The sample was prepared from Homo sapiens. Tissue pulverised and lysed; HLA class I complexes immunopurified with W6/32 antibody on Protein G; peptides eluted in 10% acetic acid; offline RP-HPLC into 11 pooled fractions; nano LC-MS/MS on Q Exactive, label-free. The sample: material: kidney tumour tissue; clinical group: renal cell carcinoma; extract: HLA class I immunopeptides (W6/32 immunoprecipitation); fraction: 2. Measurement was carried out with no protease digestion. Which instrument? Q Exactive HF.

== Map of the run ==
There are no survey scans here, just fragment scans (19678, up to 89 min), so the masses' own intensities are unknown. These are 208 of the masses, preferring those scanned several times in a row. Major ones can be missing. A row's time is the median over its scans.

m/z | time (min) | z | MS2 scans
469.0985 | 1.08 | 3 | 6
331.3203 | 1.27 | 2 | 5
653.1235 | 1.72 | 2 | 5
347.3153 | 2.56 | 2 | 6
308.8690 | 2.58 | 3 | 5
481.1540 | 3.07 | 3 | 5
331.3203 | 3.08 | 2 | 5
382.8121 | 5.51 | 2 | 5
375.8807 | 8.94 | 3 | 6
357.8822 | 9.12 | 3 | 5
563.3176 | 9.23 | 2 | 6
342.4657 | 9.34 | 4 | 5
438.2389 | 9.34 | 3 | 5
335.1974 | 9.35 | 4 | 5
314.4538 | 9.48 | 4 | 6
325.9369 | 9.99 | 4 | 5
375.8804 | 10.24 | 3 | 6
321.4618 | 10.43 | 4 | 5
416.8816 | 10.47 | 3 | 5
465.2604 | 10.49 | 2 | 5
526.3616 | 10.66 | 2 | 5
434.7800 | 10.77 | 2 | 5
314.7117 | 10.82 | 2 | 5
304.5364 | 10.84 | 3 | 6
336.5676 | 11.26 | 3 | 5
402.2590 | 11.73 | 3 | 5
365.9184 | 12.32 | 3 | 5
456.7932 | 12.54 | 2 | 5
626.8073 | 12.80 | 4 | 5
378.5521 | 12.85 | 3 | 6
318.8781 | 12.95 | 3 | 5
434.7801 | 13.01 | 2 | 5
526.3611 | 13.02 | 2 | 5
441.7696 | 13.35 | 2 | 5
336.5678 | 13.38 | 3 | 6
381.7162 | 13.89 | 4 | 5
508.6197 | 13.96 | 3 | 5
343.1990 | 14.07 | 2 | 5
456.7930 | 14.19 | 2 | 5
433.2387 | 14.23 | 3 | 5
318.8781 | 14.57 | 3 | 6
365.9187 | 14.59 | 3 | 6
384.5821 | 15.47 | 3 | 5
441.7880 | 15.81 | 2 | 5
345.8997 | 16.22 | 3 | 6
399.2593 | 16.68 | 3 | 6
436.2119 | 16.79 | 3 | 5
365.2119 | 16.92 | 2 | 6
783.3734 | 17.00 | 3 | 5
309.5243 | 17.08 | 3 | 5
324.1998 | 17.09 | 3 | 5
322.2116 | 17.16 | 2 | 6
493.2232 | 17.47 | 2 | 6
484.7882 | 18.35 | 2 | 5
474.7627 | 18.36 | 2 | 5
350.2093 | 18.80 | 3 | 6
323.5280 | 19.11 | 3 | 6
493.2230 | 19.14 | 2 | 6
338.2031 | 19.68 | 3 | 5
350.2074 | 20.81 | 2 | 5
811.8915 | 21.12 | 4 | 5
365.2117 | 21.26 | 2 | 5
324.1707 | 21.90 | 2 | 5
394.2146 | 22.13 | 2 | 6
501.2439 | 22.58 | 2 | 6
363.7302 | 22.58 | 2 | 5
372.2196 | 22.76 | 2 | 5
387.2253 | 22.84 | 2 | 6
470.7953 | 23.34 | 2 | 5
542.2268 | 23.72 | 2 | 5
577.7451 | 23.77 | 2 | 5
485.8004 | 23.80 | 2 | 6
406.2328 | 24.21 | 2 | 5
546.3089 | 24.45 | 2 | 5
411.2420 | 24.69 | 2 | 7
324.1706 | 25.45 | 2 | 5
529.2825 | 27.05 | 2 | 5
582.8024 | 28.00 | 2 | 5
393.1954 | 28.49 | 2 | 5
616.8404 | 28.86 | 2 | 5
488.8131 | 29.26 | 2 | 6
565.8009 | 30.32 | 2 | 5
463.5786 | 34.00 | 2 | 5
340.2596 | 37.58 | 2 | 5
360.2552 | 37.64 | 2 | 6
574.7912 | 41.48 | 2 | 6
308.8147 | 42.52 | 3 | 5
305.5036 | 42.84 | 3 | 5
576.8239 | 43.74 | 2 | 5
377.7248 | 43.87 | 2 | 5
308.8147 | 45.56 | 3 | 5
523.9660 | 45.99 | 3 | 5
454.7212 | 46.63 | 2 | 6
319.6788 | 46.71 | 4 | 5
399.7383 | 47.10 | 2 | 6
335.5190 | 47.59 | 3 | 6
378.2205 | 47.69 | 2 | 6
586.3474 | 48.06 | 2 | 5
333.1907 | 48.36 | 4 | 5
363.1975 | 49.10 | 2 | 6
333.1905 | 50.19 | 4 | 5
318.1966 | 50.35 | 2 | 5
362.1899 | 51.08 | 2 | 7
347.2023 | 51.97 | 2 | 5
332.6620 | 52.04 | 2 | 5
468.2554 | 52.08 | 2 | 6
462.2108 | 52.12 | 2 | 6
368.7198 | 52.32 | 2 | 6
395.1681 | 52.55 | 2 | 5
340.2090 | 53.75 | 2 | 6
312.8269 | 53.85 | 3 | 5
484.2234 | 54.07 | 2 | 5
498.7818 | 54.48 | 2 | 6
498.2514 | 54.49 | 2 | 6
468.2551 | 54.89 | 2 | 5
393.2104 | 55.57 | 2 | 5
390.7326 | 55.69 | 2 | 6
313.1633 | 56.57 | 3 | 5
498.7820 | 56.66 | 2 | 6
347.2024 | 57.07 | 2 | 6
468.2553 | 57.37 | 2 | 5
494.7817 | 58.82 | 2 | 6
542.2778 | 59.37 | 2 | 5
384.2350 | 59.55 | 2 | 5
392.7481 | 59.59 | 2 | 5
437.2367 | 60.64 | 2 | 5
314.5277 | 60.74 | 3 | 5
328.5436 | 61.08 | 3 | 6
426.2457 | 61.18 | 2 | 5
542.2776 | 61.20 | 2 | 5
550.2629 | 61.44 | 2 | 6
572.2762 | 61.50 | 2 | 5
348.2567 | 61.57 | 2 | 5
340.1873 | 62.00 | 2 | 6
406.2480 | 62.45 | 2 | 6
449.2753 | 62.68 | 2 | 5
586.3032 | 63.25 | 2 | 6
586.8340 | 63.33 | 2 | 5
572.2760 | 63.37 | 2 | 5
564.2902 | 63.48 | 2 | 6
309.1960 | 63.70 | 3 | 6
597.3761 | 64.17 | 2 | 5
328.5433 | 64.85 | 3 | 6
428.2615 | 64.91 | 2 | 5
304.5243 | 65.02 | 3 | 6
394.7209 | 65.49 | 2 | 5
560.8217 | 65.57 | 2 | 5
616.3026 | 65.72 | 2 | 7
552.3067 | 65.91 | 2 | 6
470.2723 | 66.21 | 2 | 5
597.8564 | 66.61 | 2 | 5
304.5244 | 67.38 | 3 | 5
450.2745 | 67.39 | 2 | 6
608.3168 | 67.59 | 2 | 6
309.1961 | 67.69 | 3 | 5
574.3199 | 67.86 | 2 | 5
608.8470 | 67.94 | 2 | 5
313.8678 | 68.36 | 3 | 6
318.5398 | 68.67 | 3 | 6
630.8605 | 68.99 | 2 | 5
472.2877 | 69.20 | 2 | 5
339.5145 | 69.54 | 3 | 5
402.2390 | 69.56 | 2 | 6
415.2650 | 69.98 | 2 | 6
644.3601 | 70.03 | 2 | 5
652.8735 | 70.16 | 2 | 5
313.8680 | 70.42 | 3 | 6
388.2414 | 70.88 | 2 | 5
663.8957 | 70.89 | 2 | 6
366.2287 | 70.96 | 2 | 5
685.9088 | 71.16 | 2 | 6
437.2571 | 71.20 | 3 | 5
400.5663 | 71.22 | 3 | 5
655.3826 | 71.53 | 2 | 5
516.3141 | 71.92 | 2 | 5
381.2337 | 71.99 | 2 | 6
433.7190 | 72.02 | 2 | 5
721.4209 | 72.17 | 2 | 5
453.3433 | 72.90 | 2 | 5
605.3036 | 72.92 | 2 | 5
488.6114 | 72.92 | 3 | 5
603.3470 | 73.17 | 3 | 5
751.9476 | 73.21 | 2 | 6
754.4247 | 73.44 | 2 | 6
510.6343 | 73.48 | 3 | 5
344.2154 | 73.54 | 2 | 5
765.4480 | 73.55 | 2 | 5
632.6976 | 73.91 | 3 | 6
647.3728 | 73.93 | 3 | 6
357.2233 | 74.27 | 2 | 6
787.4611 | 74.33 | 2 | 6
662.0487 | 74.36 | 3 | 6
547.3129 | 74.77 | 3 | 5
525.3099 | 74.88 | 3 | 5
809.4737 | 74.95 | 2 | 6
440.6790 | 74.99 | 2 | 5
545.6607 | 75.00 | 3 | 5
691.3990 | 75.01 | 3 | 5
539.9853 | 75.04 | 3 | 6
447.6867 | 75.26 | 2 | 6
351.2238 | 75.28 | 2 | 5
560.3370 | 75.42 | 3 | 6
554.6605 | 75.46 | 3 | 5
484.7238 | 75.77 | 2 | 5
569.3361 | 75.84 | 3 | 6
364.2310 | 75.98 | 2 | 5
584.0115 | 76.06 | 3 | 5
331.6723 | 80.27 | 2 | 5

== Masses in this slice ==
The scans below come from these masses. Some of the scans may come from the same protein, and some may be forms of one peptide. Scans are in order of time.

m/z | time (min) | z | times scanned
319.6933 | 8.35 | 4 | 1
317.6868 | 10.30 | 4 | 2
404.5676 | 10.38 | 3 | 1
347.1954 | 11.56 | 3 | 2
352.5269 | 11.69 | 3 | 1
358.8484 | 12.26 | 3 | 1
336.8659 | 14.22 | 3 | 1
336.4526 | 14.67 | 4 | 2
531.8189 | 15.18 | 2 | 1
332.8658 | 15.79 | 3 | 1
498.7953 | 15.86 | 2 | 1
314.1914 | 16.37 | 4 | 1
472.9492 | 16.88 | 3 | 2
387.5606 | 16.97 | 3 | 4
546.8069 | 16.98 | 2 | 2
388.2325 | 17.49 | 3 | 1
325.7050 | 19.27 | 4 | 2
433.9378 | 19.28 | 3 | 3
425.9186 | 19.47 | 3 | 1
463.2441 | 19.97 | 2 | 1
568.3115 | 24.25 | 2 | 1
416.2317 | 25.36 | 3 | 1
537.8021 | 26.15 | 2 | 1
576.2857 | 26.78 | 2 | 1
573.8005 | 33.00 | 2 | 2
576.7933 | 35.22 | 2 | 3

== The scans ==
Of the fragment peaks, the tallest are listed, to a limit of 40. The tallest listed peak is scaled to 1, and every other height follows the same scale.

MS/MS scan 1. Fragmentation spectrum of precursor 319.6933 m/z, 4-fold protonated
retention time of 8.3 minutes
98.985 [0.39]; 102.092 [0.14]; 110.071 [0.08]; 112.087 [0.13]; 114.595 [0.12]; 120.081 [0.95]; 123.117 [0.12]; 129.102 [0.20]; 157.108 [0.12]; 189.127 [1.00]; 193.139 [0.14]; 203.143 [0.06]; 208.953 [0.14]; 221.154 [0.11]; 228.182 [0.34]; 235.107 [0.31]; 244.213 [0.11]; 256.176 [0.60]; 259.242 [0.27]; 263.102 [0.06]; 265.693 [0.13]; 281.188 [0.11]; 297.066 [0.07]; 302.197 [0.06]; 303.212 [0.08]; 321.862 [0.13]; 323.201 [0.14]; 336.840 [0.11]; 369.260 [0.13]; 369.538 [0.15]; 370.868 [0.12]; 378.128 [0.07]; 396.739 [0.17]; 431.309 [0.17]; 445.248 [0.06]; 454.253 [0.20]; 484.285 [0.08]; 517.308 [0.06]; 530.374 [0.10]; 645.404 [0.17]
Best candidate: RVLDFDVKRK
Confidence: near certain, 99%
Peak annotations:
112.087	imm(R-NH3)
120.081	b2-NH3++
129.102	y1-H2O+
228.182	a2+
235.107	internal DF-CO
256.176	b2+
263.102	internal DF
265.693	y4++
303.212	y2+
323.201	y5++
369.260	b3+
378.128	internal DFD
396.739	y6++
431.309	y3+
445.248	y7-H2O++
454.253	y7++
484.285	b4+
530.374	y4+
645.404	y5+

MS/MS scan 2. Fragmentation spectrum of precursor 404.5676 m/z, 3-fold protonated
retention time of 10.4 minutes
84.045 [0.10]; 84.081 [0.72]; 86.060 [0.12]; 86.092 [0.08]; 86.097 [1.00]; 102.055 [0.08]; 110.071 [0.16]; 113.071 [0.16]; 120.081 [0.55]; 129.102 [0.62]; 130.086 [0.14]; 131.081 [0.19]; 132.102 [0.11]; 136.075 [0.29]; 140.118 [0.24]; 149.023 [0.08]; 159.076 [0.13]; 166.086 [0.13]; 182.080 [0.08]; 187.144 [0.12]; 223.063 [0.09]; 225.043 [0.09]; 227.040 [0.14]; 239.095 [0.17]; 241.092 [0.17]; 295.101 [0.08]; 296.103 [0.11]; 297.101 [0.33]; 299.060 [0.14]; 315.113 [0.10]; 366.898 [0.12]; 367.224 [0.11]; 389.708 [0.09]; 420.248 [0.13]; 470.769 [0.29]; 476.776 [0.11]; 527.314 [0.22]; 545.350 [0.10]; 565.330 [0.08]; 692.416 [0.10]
Best candidate: GTLTFFKNRK
Confidence: near certain, 99%
Peak annotations:
84.081	imm(K-NH3)
86.097	imm(L/I)
120.081	imm(F)
129.102	y1-H2O+
130.086	y1-NH3+
131.081	a2+
159.076	b2+
389.708	b7-NH3++
420.248	y6++
470.769	y7++
527.314	y8++
545.350	y4+
692.416	y5+

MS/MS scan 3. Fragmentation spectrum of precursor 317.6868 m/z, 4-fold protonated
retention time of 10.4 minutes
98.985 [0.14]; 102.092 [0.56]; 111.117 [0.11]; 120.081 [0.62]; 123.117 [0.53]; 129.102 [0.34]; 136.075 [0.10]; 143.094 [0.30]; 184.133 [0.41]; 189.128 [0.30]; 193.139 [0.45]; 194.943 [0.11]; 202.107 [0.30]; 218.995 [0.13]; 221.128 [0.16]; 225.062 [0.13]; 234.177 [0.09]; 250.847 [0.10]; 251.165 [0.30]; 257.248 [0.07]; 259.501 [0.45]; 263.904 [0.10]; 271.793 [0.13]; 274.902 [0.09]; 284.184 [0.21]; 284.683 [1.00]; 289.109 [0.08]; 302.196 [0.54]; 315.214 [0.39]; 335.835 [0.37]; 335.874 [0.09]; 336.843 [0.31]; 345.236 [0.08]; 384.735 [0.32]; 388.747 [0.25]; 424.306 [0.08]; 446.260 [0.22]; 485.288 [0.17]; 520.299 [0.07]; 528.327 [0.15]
Best candidate: KTFDFKGLRR
Confidence: very likely, 90%
Peak annotations:
120.081	imm(F)
251.165	y4++
259.501	y6+++
315.214	y5++
388.747	y6++
446.260	y7++

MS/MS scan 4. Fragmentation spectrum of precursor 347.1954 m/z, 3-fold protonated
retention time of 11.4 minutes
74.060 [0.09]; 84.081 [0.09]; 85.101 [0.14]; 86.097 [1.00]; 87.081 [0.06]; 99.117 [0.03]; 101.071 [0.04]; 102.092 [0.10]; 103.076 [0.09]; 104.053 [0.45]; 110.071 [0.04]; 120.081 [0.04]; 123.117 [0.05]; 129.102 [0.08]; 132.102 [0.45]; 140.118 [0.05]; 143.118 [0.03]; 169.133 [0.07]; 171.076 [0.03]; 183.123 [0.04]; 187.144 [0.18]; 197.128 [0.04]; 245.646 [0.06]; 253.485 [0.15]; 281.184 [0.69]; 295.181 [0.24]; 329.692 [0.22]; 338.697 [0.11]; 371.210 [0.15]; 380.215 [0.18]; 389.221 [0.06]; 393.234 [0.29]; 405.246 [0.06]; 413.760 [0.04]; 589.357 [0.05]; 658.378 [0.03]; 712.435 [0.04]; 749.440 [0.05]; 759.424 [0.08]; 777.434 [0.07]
Best candidate: RVHPVSTMI
Confidence: near certain, 99%
Peak annotations:
74.060	imm(T)
86.097	imm(L/I)
104.053	imm(M)
110.071	imm(H)
120.081	b2-NH3++
132.102	y1+
169.133	internal PV-CO
197.128	internal PV
245.646	b4++
295.181	b5++
329.692	b6-H2O++
338.697	b6++
380.215	b7-H2O++
389.221	b7++
393.234	b3+
589.357	b5+
658.378	b6-H2O+
749.440	a7+
759.424	b7-H2O+
777.434	b7+

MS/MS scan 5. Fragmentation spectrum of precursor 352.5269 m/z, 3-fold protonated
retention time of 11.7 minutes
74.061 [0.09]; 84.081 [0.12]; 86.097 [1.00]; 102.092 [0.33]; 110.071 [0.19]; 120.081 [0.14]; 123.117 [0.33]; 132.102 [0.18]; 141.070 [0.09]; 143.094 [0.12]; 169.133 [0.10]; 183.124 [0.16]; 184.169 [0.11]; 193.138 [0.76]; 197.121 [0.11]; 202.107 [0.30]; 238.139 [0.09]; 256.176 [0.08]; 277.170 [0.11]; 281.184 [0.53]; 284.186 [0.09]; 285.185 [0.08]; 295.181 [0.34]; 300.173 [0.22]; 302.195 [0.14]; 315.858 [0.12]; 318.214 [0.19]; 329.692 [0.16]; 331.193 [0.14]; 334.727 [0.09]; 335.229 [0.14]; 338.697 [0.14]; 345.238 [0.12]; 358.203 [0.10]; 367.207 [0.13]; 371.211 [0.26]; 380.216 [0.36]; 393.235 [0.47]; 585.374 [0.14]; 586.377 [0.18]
Relative to scan 4, the neutral mass is about 15.99 Da heavier. Recurring here: that scan's b3+, b5++, b6++ and y1+.
Best candidate: RVHPVSTM[+15.9949]I
Confidence: very likely, 95%
Peak annotations:
74.061	imm(T)
86.097	imm(L/I)
110.071	imm(H)
120.081	b2-NH3++
132.102	y1+
197.121	b3++
256.176	b2+
295.181	b5++
329.692	b6-H2O++
331.193	precursor-CH4SO+++
338.697	b6++
380.216	b7-H2O++
393.235	b3+

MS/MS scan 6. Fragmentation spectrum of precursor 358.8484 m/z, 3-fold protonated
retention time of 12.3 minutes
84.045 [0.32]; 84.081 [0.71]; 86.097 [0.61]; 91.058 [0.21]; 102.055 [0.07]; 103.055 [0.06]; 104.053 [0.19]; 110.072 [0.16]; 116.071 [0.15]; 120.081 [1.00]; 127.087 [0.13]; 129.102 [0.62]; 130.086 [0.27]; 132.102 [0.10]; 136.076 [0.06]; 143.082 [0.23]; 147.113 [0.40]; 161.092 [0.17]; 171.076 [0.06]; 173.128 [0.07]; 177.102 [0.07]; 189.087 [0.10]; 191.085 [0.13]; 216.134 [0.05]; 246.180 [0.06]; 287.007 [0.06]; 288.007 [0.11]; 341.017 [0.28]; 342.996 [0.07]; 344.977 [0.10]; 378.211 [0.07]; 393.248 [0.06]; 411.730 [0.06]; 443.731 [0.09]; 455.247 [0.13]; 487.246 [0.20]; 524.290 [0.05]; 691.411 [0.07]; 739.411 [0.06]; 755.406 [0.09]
Best candidate: TSM[+15.9949]SKMFVK
Confidence: likely, 70%
Other contenders: TSMSKM[+15.9949]FVK, long shot, 30%
Peak annotations, taking the likeliest candidate:
84.081	imm(K-NH3)
104.053	imm(M)
120.081	imm(F)
129.102	y1-H2O+
130.086	y1-NH3+
147.113	y1+
161.092	a2+
171.076	b2-H2O+
189.087	b2+
246.180	y2+
393.248	y3+
411.730	y7-CH4SO++
443.731	y7++
455.247	y8-CH4SO++
487.246	y8++
524.290	y4+
739.411	y6+

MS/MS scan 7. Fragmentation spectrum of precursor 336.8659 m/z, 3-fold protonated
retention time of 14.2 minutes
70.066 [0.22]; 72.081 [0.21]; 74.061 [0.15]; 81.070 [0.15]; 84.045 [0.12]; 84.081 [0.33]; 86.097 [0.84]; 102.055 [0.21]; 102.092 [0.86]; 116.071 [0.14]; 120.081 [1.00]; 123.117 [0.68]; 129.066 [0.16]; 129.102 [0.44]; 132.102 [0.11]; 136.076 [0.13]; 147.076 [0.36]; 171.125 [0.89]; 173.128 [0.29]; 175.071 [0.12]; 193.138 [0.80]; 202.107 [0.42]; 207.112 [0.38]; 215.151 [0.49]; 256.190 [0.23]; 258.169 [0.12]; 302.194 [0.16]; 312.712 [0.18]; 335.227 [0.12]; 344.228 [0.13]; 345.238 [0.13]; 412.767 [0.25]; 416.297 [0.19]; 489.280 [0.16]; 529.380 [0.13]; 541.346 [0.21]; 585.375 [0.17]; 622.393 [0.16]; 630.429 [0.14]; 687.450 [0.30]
Best candidate: SSFGTILRK
Confidence: near certain, 99%
Peak annotations:
74.061	y1++
84.081	imm(K-NH3)
86.097	imm(L/I)
120.081	imm(F)
129.102	y1-H2O+
147.076	a2+
175.071	b2+
335.227	y6-H2O++
344.228	y6++
416.297	y3+
529.380	y4+
630.429	y5+
687.450	y6+

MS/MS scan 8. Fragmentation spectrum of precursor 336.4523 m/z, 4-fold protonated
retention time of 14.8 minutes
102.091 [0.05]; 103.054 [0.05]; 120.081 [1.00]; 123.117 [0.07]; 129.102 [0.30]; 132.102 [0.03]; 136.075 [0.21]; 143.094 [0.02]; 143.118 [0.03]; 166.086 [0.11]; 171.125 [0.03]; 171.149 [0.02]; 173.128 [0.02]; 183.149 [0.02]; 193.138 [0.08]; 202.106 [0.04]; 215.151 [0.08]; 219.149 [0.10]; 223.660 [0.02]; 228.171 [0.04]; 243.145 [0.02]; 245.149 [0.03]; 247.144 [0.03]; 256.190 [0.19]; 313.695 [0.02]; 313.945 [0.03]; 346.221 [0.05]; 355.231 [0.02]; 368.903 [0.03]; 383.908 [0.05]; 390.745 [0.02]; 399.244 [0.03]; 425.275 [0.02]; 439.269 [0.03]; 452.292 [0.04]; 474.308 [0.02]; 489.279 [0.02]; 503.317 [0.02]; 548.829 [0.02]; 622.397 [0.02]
Best candidate: FVKVVKNKAYF
Confidence: very likely, 90%
Peak annotations:
120.081	imm(F)
136.075	imm(Y)
166.086	y1+
215.151	internal KN-CO
219.149	a2+
228.171	internal VK
243.145	internal KN
247.144	b2+
399.244	y10+++
474.308	b4+
548.829	y9++

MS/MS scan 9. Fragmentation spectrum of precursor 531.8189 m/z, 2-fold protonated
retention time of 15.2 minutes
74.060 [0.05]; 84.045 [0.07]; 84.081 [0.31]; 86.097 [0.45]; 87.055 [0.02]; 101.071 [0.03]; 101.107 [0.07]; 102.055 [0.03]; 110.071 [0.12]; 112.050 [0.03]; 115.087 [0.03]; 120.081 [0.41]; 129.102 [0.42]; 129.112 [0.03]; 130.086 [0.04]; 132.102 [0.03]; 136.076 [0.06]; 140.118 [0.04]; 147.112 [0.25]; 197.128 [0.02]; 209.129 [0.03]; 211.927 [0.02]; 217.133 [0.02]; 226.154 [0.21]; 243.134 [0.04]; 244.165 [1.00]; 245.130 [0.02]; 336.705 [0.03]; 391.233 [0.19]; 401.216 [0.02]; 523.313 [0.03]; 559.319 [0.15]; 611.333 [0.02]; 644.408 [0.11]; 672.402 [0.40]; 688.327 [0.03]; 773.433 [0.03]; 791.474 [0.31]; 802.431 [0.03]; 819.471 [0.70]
Best candidate: RSTTIIFPK
Confidence: very likely, 95%
Peak annotations:
74.060	imm(T)
84.081	imm(K-NH3)
86.097	imm(L/I)
101.107	imm(K)
120.081	imm(F)
129.102	y1-H2O+
129.112	a1+
130.086	y1-NH3+
147.112	y1+
217.133	internal FP-CO
226.154	y2-H2O+
244.165	y2+
245.130	internal FP
336.705	b6++
391.233	y3+
559.319	b5+
644.408	a6+
672.402	b6+
791.474	a7+
819.471	b7+

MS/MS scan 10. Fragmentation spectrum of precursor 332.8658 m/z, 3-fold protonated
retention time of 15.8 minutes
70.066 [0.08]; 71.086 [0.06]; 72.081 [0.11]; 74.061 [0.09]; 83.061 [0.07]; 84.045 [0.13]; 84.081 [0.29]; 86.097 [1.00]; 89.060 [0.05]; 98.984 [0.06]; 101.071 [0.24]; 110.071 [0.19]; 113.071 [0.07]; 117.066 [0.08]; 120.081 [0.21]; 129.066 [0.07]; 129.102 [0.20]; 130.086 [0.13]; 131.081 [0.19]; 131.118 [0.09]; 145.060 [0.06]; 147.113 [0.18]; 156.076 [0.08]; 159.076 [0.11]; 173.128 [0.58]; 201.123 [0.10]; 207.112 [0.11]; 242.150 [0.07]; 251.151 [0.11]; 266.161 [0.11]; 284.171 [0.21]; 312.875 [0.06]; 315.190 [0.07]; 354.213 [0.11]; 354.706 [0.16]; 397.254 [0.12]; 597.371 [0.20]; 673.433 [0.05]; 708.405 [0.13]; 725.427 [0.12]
Best candidate: ASLQSIIHK
Confidence: near certain, 99%
Peak annotations:
74.061	y1++
84.045	imm(Q-NH3)
84.081	imm(K-NH3)
86.097	imm(L/I)
101.071	imm(Q)
110.071	imm(H)
129.102	y1-H2O+
130.086	y1-NH3+
131.081	a2+
147.113	y1+
159.076	b2+
173.128	internal SL-CO
201.123	internal SL
242.150	internal LQ
251.151	internal IH
266.161	y2-H2O+
284.171	y2+
354.213	y6-H2O++
354.706	y6-NH3++
397.254	y3+
597.371	y5+
708.405	y6-NH3+
725.427	y6+

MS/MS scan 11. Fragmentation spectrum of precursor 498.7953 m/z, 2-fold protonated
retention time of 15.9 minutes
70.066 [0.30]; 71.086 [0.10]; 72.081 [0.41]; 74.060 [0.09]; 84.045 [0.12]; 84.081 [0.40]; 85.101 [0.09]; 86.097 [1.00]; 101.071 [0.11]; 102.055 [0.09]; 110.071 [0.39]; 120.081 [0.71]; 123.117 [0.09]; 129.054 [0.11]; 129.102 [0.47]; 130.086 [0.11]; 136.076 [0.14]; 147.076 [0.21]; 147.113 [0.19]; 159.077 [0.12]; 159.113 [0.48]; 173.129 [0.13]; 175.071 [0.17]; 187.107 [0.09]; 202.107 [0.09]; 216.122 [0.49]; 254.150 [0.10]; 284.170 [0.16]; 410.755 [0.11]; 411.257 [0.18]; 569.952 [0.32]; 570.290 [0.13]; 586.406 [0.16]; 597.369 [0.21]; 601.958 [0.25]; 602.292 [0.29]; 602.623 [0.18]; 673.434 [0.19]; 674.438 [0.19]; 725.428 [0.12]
Same neutral mass as scan 10, at another charge and at about the same time. Recurring here: scan 10's b2+, y1+, y2+, y5+ and y6+.
Best candidate: ASLQSIIHK
Confidence: near certain, 99%
Peak annotations:
84.045	imm(Q-NH3)
84.081	imm(K-NH3)
86.097	imm(L/I)
101.071	imm(Q)
110.071	imm(H)
129.102	y1-H2O+
130.086	y1-NH3+
147.113	y1+
159.077	b2+
254.150	b3-H2O+
284.170	y2+
410.755	y7-H2O++
597.369	y5+
725.428	y6+

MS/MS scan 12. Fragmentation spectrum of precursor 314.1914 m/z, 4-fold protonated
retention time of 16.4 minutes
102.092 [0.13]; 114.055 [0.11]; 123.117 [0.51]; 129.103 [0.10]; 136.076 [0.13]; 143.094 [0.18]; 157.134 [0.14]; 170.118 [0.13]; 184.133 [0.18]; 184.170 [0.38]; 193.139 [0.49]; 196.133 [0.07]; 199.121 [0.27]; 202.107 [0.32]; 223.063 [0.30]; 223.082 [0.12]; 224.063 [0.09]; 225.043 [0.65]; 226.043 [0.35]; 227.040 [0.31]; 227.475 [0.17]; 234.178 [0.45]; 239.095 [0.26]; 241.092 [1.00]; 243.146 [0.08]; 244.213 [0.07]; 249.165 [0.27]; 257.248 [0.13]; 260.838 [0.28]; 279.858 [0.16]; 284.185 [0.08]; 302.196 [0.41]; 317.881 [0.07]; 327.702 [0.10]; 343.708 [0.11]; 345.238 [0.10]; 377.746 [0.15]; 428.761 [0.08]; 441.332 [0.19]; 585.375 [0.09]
Best candidate: AINVAVHVFRK
Confidence: toss-up, 60%
Other contenders: something else, toss-up, 40%
Peak annotations:
129.103	y1-H2O+
157.134	a2+
343.708	y5++
428.761	y7++

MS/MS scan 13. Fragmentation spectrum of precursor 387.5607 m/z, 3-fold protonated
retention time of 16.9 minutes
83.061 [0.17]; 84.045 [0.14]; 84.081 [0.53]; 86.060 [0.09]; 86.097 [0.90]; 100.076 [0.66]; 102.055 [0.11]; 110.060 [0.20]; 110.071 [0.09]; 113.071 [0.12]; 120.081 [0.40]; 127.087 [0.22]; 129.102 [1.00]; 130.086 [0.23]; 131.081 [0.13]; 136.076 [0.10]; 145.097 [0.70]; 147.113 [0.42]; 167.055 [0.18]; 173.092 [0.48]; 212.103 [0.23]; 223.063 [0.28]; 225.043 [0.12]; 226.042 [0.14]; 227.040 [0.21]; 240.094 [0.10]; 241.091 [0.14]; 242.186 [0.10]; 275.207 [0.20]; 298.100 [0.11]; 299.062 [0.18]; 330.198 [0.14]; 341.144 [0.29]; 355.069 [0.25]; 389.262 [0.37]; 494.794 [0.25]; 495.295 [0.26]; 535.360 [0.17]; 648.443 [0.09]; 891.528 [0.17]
Best candidate: ATPNEIFLKK
Confidence: near certain, 99%
Peak annotations:
84.045	imm(E-H2O)
84.081	imm(K-NH3)
86.097	imm(L/I)
102.055	imm(E)
120.081	imm(F)
129.102	y1-H2O+
130.086	y1-NH3+
145.097	a2+
147.113	y1+
173.092	b2+
275.207	y2+
330.198	y8+++
341.144	internal PNE
494.794	y8++
495.295	y8++ isotope
535.360	y4+
648.443	y5+
891.528	y7+

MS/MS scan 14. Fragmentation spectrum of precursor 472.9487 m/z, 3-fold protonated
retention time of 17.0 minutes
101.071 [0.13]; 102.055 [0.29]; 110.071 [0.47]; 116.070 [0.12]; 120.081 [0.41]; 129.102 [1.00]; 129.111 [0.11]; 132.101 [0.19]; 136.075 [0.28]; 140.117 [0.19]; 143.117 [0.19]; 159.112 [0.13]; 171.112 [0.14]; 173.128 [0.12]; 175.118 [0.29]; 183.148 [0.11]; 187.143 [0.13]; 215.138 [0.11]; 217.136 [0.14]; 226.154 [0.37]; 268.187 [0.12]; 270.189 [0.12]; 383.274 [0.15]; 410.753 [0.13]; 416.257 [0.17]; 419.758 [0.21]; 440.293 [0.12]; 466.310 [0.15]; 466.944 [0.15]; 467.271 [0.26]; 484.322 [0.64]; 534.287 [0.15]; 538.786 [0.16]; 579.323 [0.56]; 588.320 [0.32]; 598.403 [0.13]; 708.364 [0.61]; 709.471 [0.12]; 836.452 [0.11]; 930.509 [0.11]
Best candidate: RILTPKEYLQR
Confidence: near certain, 99%
Peak annotations:
101.071	imm(Q)
102.055	imm(E)
129.111	a1+
136.075	imm(Y)
175.118	y1+
187.143	internal LT-CO
215.138	internal LT
226.154	internal PK
270.189	b2+
383.274	b3+
410.753	b7-H2O++
416.257	y3+
419.758	b7++
466.310	b4-H2O+
466.944	precursor-H2O+++
467.271	precursor-NH3+++
484.322	b4+
534.287	internal KEYL
579.323	y4+
708.364	y5+
709.471	b6+
836.452	y6+

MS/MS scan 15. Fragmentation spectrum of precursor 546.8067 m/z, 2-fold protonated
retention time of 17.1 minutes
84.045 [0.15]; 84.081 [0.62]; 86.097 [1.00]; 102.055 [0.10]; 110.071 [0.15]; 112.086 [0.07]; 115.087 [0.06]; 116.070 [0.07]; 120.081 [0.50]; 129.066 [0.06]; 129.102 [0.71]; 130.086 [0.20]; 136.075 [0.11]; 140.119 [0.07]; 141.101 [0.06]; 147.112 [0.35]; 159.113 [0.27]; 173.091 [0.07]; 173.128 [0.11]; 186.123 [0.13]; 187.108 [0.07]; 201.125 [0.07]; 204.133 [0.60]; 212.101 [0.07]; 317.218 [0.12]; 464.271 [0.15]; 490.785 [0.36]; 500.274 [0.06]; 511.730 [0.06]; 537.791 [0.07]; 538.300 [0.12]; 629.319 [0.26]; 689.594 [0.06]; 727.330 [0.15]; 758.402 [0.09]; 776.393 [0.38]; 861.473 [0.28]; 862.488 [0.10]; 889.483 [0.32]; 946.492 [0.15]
Best candidate: RITEEFLGK
Confidence: near certain, 98%
Peak annotations:
84.045	imm(E-H2O)
84.081	imm(K-NH3)
86.097	imm(L/I)
102.055	imm(E)
112.086	imm(R-NH3)
120.081	imm(F)
129.102	y1-H2O+
130.086	y1-NH3+
147.112	y1+
186.123	y2-H2O+
187.108	y2-NH3+
204.133	y2+
317.218	y3+
500.274	b4+
537.791	precursor-H2O++
538.300	precursor-NH3++
629.319	b5+
776.393	b6+
889.483	b7+
946.492	b8+

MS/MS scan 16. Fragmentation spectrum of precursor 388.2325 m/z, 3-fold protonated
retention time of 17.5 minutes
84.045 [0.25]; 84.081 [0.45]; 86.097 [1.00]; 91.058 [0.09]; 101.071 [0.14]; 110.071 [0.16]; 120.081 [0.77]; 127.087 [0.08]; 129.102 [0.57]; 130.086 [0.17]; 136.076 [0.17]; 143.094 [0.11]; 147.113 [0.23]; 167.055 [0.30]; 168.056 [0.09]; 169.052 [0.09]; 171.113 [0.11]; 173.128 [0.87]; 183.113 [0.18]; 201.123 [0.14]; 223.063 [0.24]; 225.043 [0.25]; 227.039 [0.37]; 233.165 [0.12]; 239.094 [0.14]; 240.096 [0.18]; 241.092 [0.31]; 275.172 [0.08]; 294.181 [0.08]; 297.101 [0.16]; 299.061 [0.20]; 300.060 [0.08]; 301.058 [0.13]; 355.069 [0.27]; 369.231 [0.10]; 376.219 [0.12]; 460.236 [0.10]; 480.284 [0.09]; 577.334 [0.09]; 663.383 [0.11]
Best candidate: STKIFPLTQK
Confidence: very likely, 90%
Peak annotations:
84.045	imm(Q-NH3)
84.081	imm(K-NH3)
86.097	imm(L/I)
101.071	imm(Q)
120.081	imm(F)
129.102	y1-H2O+
130.086	y1-NH3+
147.113	y1+
275.172	y2+
376.219	y3+
577.334	b5+

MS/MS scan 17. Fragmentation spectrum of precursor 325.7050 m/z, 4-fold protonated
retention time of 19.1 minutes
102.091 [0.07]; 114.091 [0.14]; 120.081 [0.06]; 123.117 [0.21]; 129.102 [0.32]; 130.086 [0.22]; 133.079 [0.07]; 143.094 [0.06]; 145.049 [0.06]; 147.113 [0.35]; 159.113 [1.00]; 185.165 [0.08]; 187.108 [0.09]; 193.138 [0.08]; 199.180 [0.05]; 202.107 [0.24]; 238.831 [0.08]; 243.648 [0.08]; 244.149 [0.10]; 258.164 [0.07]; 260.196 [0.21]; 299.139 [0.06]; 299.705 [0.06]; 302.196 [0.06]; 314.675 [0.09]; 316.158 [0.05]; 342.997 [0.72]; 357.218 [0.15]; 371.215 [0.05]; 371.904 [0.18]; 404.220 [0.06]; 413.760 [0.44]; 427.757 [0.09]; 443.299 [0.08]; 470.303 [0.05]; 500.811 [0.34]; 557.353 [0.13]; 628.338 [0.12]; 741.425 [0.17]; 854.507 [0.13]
Best candidate: SVIDRKDLIIK
Confidence: near certain, 99%
Peak annotations:
129.102	y1-H2O+
130.086	y1-NH3+
147.113	y1+
159.113	a2+
187.108	b2+
260.196	y2+
371.904	y9+++
443.299	y7++
500.811	y8++
557.353	y9++

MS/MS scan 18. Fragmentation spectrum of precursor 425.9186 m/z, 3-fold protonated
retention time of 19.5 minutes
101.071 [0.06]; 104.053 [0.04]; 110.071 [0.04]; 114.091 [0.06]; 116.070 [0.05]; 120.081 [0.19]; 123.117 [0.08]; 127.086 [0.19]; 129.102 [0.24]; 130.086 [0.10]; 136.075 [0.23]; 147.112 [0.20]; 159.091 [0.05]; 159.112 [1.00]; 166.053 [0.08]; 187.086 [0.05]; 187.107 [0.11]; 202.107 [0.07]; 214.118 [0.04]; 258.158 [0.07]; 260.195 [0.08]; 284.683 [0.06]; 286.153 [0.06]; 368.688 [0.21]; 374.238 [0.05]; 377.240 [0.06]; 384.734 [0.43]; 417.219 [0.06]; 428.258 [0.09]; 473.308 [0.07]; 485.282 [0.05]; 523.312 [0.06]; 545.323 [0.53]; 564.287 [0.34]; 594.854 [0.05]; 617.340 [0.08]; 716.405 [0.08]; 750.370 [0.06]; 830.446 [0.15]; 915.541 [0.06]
Best candidate: SVYRTPVVNLK
Confidence: near certain, 99%
Peak annotations:
129.102	y1-H2O+
130.086	y1-NH3+
136.075	imm(Y)
147.112	y1+
159.112	a2+
187.107	b2+
214.118	internal VN
260.195	y2+
374.238	y3+
473.308	y4+
545.323	y9++
594.854	y10++

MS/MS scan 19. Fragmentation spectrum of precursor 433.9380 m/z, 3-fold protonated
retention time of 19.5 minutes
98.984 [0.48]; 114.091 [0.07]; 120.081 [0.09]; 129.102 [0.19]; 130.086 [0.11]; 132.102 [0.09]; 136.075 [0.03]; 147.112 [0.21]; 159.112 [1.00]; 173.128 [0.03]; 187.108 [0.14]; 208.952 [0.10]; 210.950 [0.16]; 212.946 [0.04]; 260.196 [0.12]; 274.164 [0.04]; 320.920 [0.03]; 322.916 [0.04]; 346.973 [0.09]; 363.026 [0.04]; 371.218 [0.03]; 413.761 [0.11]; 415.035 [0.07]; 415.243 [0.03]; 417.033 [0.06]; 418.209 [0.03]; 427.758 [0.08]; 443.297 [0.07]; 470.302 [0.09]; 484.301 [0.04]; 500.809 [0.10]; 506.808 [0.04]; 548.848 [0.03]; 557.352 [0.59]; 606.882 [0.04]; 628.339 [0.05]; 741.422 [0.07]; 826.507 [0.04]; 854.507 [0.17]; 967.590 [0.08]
Same neutral mass as scan 17, in a different charge state and at about the same time. The peaks in common include scan 17's b2+, y1+, y2+, y7++, y8++ and y9++.
Best candidate: SVIDRKDLIIK
Confidence: near certain, 99%
Peak annotations:
129.102	y1-H2O+
130.086	y1-NH3+
147.112	y1+
159.112	a2+
187.108	b2+
260.196	y2+
443.297	y7++
500.809	y8++
557.352	y9++
606.882	y10++

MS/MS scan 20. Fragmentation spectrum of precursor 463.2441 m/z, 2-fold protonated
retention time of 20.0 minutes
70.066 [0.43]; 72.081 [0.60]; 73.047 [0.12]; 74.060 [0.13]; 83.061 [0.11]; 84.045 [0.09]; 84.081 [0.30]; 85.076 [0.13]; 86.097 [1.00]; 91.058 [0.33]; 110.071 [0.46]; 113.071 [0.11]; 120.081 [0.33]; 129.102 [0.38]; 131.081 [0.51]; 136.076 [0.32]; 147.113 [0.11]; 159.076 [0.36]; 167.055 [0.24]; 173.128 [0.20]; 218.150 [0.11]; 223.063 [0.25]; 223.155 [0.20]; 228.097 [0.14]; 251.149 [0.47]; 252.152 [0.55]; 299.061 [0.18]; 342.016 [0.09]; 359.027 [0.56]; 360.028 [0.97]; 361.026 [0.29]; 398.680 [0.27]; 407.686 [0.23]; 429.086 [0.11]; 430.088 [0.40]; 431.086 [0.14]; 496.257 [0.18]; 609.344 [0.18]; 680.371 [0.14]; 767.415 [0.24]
Best candidate: ASSALFMAK
Confidence: near certain, 99%
Peak annotations:
84.081	imm(K-NH3)
86.097	imm(L/I)
120.081	imm(F)
129.102	y1-H2O+
131.081	a2+
147.113	y1+
159.076	b2+
218.150	y2+
228.097	b3-H2O+
496.257	y4+
609.344	y5+
767.415	y7+

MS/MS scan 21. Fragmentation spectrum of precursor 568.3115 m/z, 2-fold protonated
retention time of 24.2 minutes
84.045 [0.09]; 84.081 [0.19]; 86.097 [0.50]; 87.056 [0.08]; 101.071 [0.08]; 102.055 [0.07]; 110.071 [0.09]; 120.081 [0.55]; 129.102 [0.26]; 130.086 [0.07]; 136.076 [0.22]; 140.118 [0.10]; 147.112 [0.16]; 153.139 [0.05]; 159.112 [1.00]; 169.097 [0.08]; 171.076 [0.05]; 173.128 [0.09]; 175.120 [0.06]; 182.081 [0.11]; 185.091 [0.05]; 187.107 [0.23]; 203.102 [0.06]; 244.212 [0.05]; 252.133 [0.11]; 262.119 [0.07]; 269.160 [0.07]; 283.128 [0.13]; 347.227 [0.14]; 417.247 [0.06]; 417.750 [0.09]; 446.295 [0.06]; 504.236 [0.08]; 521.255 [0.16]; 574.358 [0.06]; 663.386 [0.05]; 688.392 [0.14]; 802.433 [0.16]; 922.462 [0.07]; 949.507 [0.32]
Best candidate: SVFNNQVSLK
Confidence: near certain, 99%
Peak annotations:
84.045	imm(Q-NH3)
84.081	imm(K-NH3)
86.097	imm(L/I)
87.056	imm(N)
101.071	imm(Q)
120.081	imm(F)
129.102	y1-H2O+
130.086	y1-NH3+
147.112	y1+
159.112	a2+
169.097	b2-H2O+
187.107	b2+
262.119	internal FN
347.227	y3+
446.295	y4+
574.358	y5+
688.392	y6+
802.433	y7+
949.507	y8+

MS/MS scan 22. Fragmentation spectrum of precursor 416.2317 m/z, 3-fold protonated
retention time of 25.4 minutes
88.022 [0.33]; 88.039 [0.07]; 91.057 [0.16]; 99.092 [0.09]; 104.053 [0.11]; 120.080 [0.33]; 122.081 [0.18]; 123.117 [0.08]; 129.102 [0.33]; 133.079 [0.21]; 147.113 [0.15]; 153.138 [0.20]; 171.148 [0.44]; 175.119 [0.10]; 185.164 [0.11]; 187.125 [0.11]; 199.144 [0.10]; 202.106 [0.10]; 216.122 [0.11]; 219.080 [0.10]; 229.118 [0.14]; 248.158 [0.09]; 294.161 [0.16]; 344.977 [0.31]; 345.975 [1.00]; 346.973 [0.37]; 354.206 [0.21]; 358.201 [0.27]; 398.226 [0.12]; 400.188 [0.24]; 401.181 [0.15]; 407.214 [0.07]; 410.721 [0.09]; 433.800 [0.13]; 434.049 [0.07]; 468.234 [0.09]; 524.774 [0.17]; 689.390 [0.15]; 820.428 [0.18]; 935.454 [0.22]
Best candidate: VVIDMSGLREK
Confidence: near certain, 99%
Peak annotations:
88.039	imm(D)
104.053	imm(M)
129.102	y1-H2O+
147.113	y1+
171.148	a2+
199.144	b2+
410.721	y7++
468.234	y8++
524.774	y9++
689.390	y6+
820.428	y7+
935.454	y8+

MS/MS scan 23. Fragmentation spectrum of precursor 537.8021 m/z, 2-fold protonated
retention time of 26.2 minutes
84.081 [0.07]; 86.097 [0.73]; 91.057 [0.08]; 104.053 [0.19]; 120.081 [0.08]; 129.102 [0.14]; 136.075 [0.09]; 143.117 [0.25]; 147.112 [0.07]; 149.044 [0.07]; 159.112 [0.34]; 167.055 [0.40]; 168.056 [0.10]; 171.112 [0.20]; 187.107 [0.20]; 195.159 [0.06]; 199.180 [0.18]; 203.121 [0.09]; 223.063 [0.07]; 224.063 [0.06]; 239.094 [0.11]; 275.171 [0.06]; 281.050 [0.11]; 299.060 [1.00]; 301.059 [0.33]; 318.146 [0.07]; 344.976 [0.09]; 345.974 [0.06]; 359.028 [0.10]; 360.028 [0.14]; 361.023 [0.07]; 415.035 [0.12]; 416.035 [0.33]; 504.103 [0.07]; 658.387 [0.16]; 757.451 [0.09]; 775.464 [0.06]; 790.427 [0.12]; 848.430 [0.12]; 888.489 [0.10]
Best candidate: SVMVGNLVAGK
Confidence: near certain, 99%
Peak annotations:
84.081	imm(K-NH3)
86.097	imm(L/I)
104.053	imm(M)
129.102	y1-H2O+
147.112	y1+
159.112	a2+
187.107	b2+
275.171	y3+
318.146	b3+
658.387	y7+
757.451	y8+
888.489	y9+

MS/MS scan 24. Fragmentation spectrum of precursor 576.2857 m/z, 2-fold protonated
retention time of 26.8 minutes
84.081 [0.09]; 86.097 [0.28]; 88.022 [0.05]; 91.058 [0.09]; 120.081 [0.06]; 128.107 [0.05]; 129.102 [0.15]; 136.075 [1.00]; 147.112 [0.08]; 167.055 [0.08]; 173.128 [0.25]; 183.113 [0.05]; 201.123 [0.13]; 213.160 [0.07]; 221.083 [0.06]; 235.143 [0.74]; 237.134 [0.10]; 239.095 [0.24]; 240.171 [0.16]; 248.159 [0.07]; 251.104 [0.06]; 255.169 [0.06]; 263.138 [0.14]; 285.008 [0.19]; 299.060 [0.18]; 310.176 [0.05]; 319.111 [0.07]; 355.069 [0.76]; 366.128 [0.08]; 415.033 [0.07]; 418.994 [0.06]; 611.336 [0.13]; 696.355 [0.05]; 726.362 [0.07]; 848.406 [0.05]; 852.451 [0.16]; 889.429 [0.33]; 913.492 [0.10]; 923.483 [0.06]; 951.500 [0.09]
Best candidate: YVYDSYITK
Confidence: near certain, 99%
Peak annotations:
84.081	imm(K-NH3)
86.097	imm(L/I)
129.102	y1-H2O+
136.075	imm(Y)
147.112	y1+
235.143	a2+
248.159	y2+
251.104	internal SY
263.138	b2+
366.128	internal YDS
611.336	y5+
726.362	y6+
889.429	y7+

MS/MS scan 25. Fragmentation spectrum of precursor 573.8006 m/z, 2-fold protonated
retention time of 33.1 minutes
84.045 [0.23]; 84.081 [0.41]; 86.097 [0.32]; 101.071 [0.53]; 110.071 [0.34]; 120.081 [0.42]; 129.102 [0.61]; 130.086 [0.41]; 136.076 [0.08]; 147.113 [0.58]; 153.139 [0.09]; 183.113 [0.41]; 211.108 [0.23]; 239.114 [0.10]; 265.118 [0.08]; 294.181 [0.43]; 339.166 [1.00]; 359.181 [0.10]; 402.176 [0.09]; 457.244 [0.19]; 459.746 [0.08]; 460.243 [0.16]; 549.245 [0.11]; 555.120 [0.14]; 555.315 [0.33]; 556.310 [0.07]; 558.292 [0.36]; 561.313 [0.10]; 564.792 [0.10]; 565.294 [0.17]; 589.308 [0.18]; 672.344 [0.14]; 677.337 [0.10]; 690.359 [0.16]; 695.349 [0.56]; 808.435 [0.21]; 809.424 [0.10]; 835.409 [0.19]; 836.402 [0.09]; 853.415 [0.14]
Best candidate: [-17.0265]-QVQIHTYFK
Confidence: near certain, 99%
Peak annotations:
84.045	a1+
84.081	imm(K-NH3)
86.097	imm(L/I)
101.071	imm(Q)
110.071	imm(H)
120.081	imm(F)
129.102	y1-H2O+
130.086	y1-NH3+
136.076	imm(Y)
147.113	y1+
183.113	a2+
211.108	b2+
239.114	internal HT
265.118	internal TY
294.181	y2+
339.166	b3+
402.176	internal HTY
457.244	y3+
459.746	y7-H2O++
549.245	internal HTYF
558.292	y4+
561.313	a5+
564.792	precursor-H2O++
589.308	b5+
672.344	b6-H2O+
677.337	y5-H2O+
690.359	b6+
695.349	y5+
808.435	y6+
835.409	b7-H2O+
853.415	b7+

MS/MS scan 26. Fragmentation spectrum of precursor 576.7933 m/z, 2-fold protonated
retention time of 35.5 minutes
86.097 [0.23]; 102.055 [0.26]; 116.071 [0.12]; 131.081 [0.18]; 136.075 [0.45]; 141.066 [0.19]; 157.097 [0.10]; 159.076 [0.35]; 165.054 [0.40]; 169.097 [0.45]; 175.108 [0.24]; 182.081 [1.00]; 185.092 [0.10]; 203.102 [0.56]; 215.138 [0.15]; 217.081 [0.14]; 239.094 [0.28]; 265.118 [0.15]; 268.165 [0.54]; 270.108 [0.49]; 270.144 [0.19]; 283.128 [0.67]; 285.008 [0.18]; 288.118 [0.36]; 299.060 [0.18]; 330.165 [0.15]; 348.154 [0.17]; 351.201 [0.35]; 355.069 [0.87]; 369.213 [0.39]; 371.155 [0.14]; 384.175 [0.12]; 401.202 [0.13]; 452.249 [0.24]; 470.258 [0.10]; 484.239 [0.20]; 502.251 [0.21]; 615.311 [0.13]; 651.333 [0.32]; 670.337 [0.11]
Best candidate: ASELTPAVTTY
Confidence: near certain, 99%
Peak annotations:
86.097	imm(L/I)
102.055	imm(E)
131.081	a2+
136.075	imm(Y)
141.066	b2-H2O+
159.076	b2+
169.097	internal PA
175.108	internal TT-CO
182.081	y1+
185.092	internal TT-H2O
203.102	internal TT
215.138	internal LT
217.081	internal SE
265.118	y2-H2O+
268.165	internal PAV
270.108	b3-H2O+
270.144	internal TPA
283.128	y2+
288.118	b3+
330.165	internal SEL
369.213	internal TPAV
384.175	y3+
401.202	b4+
470.258	internal PAVTT
484.239	b5-H2O+
502.251	b5+
651.333	y6+
670.337	b7+

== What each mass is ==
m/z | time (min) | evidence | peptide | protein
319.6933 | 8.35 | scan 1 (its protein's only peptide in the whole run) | RVLDFDVKRK | HUWE1 (rests on one peptide)
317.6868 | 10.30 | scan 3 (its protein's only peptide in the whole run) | KTFDFKGLRR | DENND2B (rests on one peptide)
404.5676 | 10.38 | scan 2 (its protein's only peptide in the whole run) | GTLTFFKNRK | SPSB3 (rests on one peptide)
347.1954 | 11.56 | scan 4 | RVHPVSTMI | LDHA
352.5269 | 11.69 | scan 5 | RVHPVSTM[+15.9949]I | LDHA
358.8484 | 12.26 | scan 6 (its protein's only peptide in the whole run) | TSM[+15.9949]SKMFVK (site uncertain) | ATP2A2 (rests on one peptide)
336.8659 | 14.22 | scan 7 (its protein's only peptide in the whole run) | SSFGTILRK | BRCA2 (rests on one peptide)
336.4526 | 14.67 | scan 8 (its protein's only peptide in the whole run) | FVKVVKNKAYF | RPL5 (rests on one peptide)
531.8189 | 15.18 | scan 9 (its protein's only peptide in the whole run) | RSTTIIFPK | RFLNA (rests on one peptide)
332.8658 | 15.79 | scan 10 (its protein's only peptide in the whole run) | ASLQSIIHK | WAC (rests on one peptide)
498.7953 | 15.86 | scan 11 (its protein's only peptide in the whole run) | ASLQSIIHK | WAC (rests on one peptide)
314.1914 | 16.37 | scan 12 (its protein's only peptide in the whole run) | AINVAVHVFRK (uncertain) | TTR, if the peptide is right (rests on one peptide)
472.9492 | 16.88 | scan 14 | RILTPKEYLQR | RESF1
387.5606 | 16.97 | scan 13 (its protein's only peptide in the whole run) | ATPNEIFLKK | UFSP2 (rests on one peptide)
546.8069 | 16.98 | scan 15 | RITEEFLGK | VCAN
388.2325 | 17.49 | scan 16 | STKIFPLTQK | RESF1
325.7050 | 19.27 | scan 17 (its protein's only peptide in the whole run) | SVIDRKDLIIK | SIMC1 (rests on one peptide)
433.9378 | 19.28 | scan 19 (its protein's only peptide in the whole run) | SVIDRKDLIIK | SIMC1 (rests on one peptide)
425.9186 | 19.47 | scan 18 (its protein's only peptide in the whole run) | SVYRTPVVNLK | NEB (rests on one peptide)
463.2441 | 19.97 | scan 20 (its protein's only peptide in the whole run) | ASSALFMAK | GTF2F1 (rests on one peptide)
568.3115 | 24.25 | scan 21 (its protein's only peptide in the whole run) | SVFNNQVSLK | TLR3 (rests on one peptide)
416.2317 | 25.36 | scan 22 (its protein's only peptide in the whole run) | VVIDMSGLREK | LCP1 (rests on one peptide)
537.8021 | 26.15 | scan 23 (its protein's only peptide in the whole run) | SVMVGNLVAGK | DIP2B (rests on one peptide)
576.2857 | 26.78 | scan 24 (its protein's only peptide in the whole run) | YVYDSYITK | MANEA (rests on one peptide)
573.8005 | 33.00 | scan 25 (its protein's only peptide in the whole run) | [-17.0265]-QVQIHTYFK | FKBP9 (rests on one peptide)
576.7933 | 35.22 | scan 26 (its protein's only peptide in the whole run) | ASELTPAVTTY | spg of Streptococcus sp., a contaminant (rests on one peptide)

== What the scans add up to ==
- Scans 14 and 16: 2 peptides of Retroelement silencing factor 1 (RESF1, Q9HCM1). These scans cover residues 828-837 and 1442-1452 of its 1747 residues.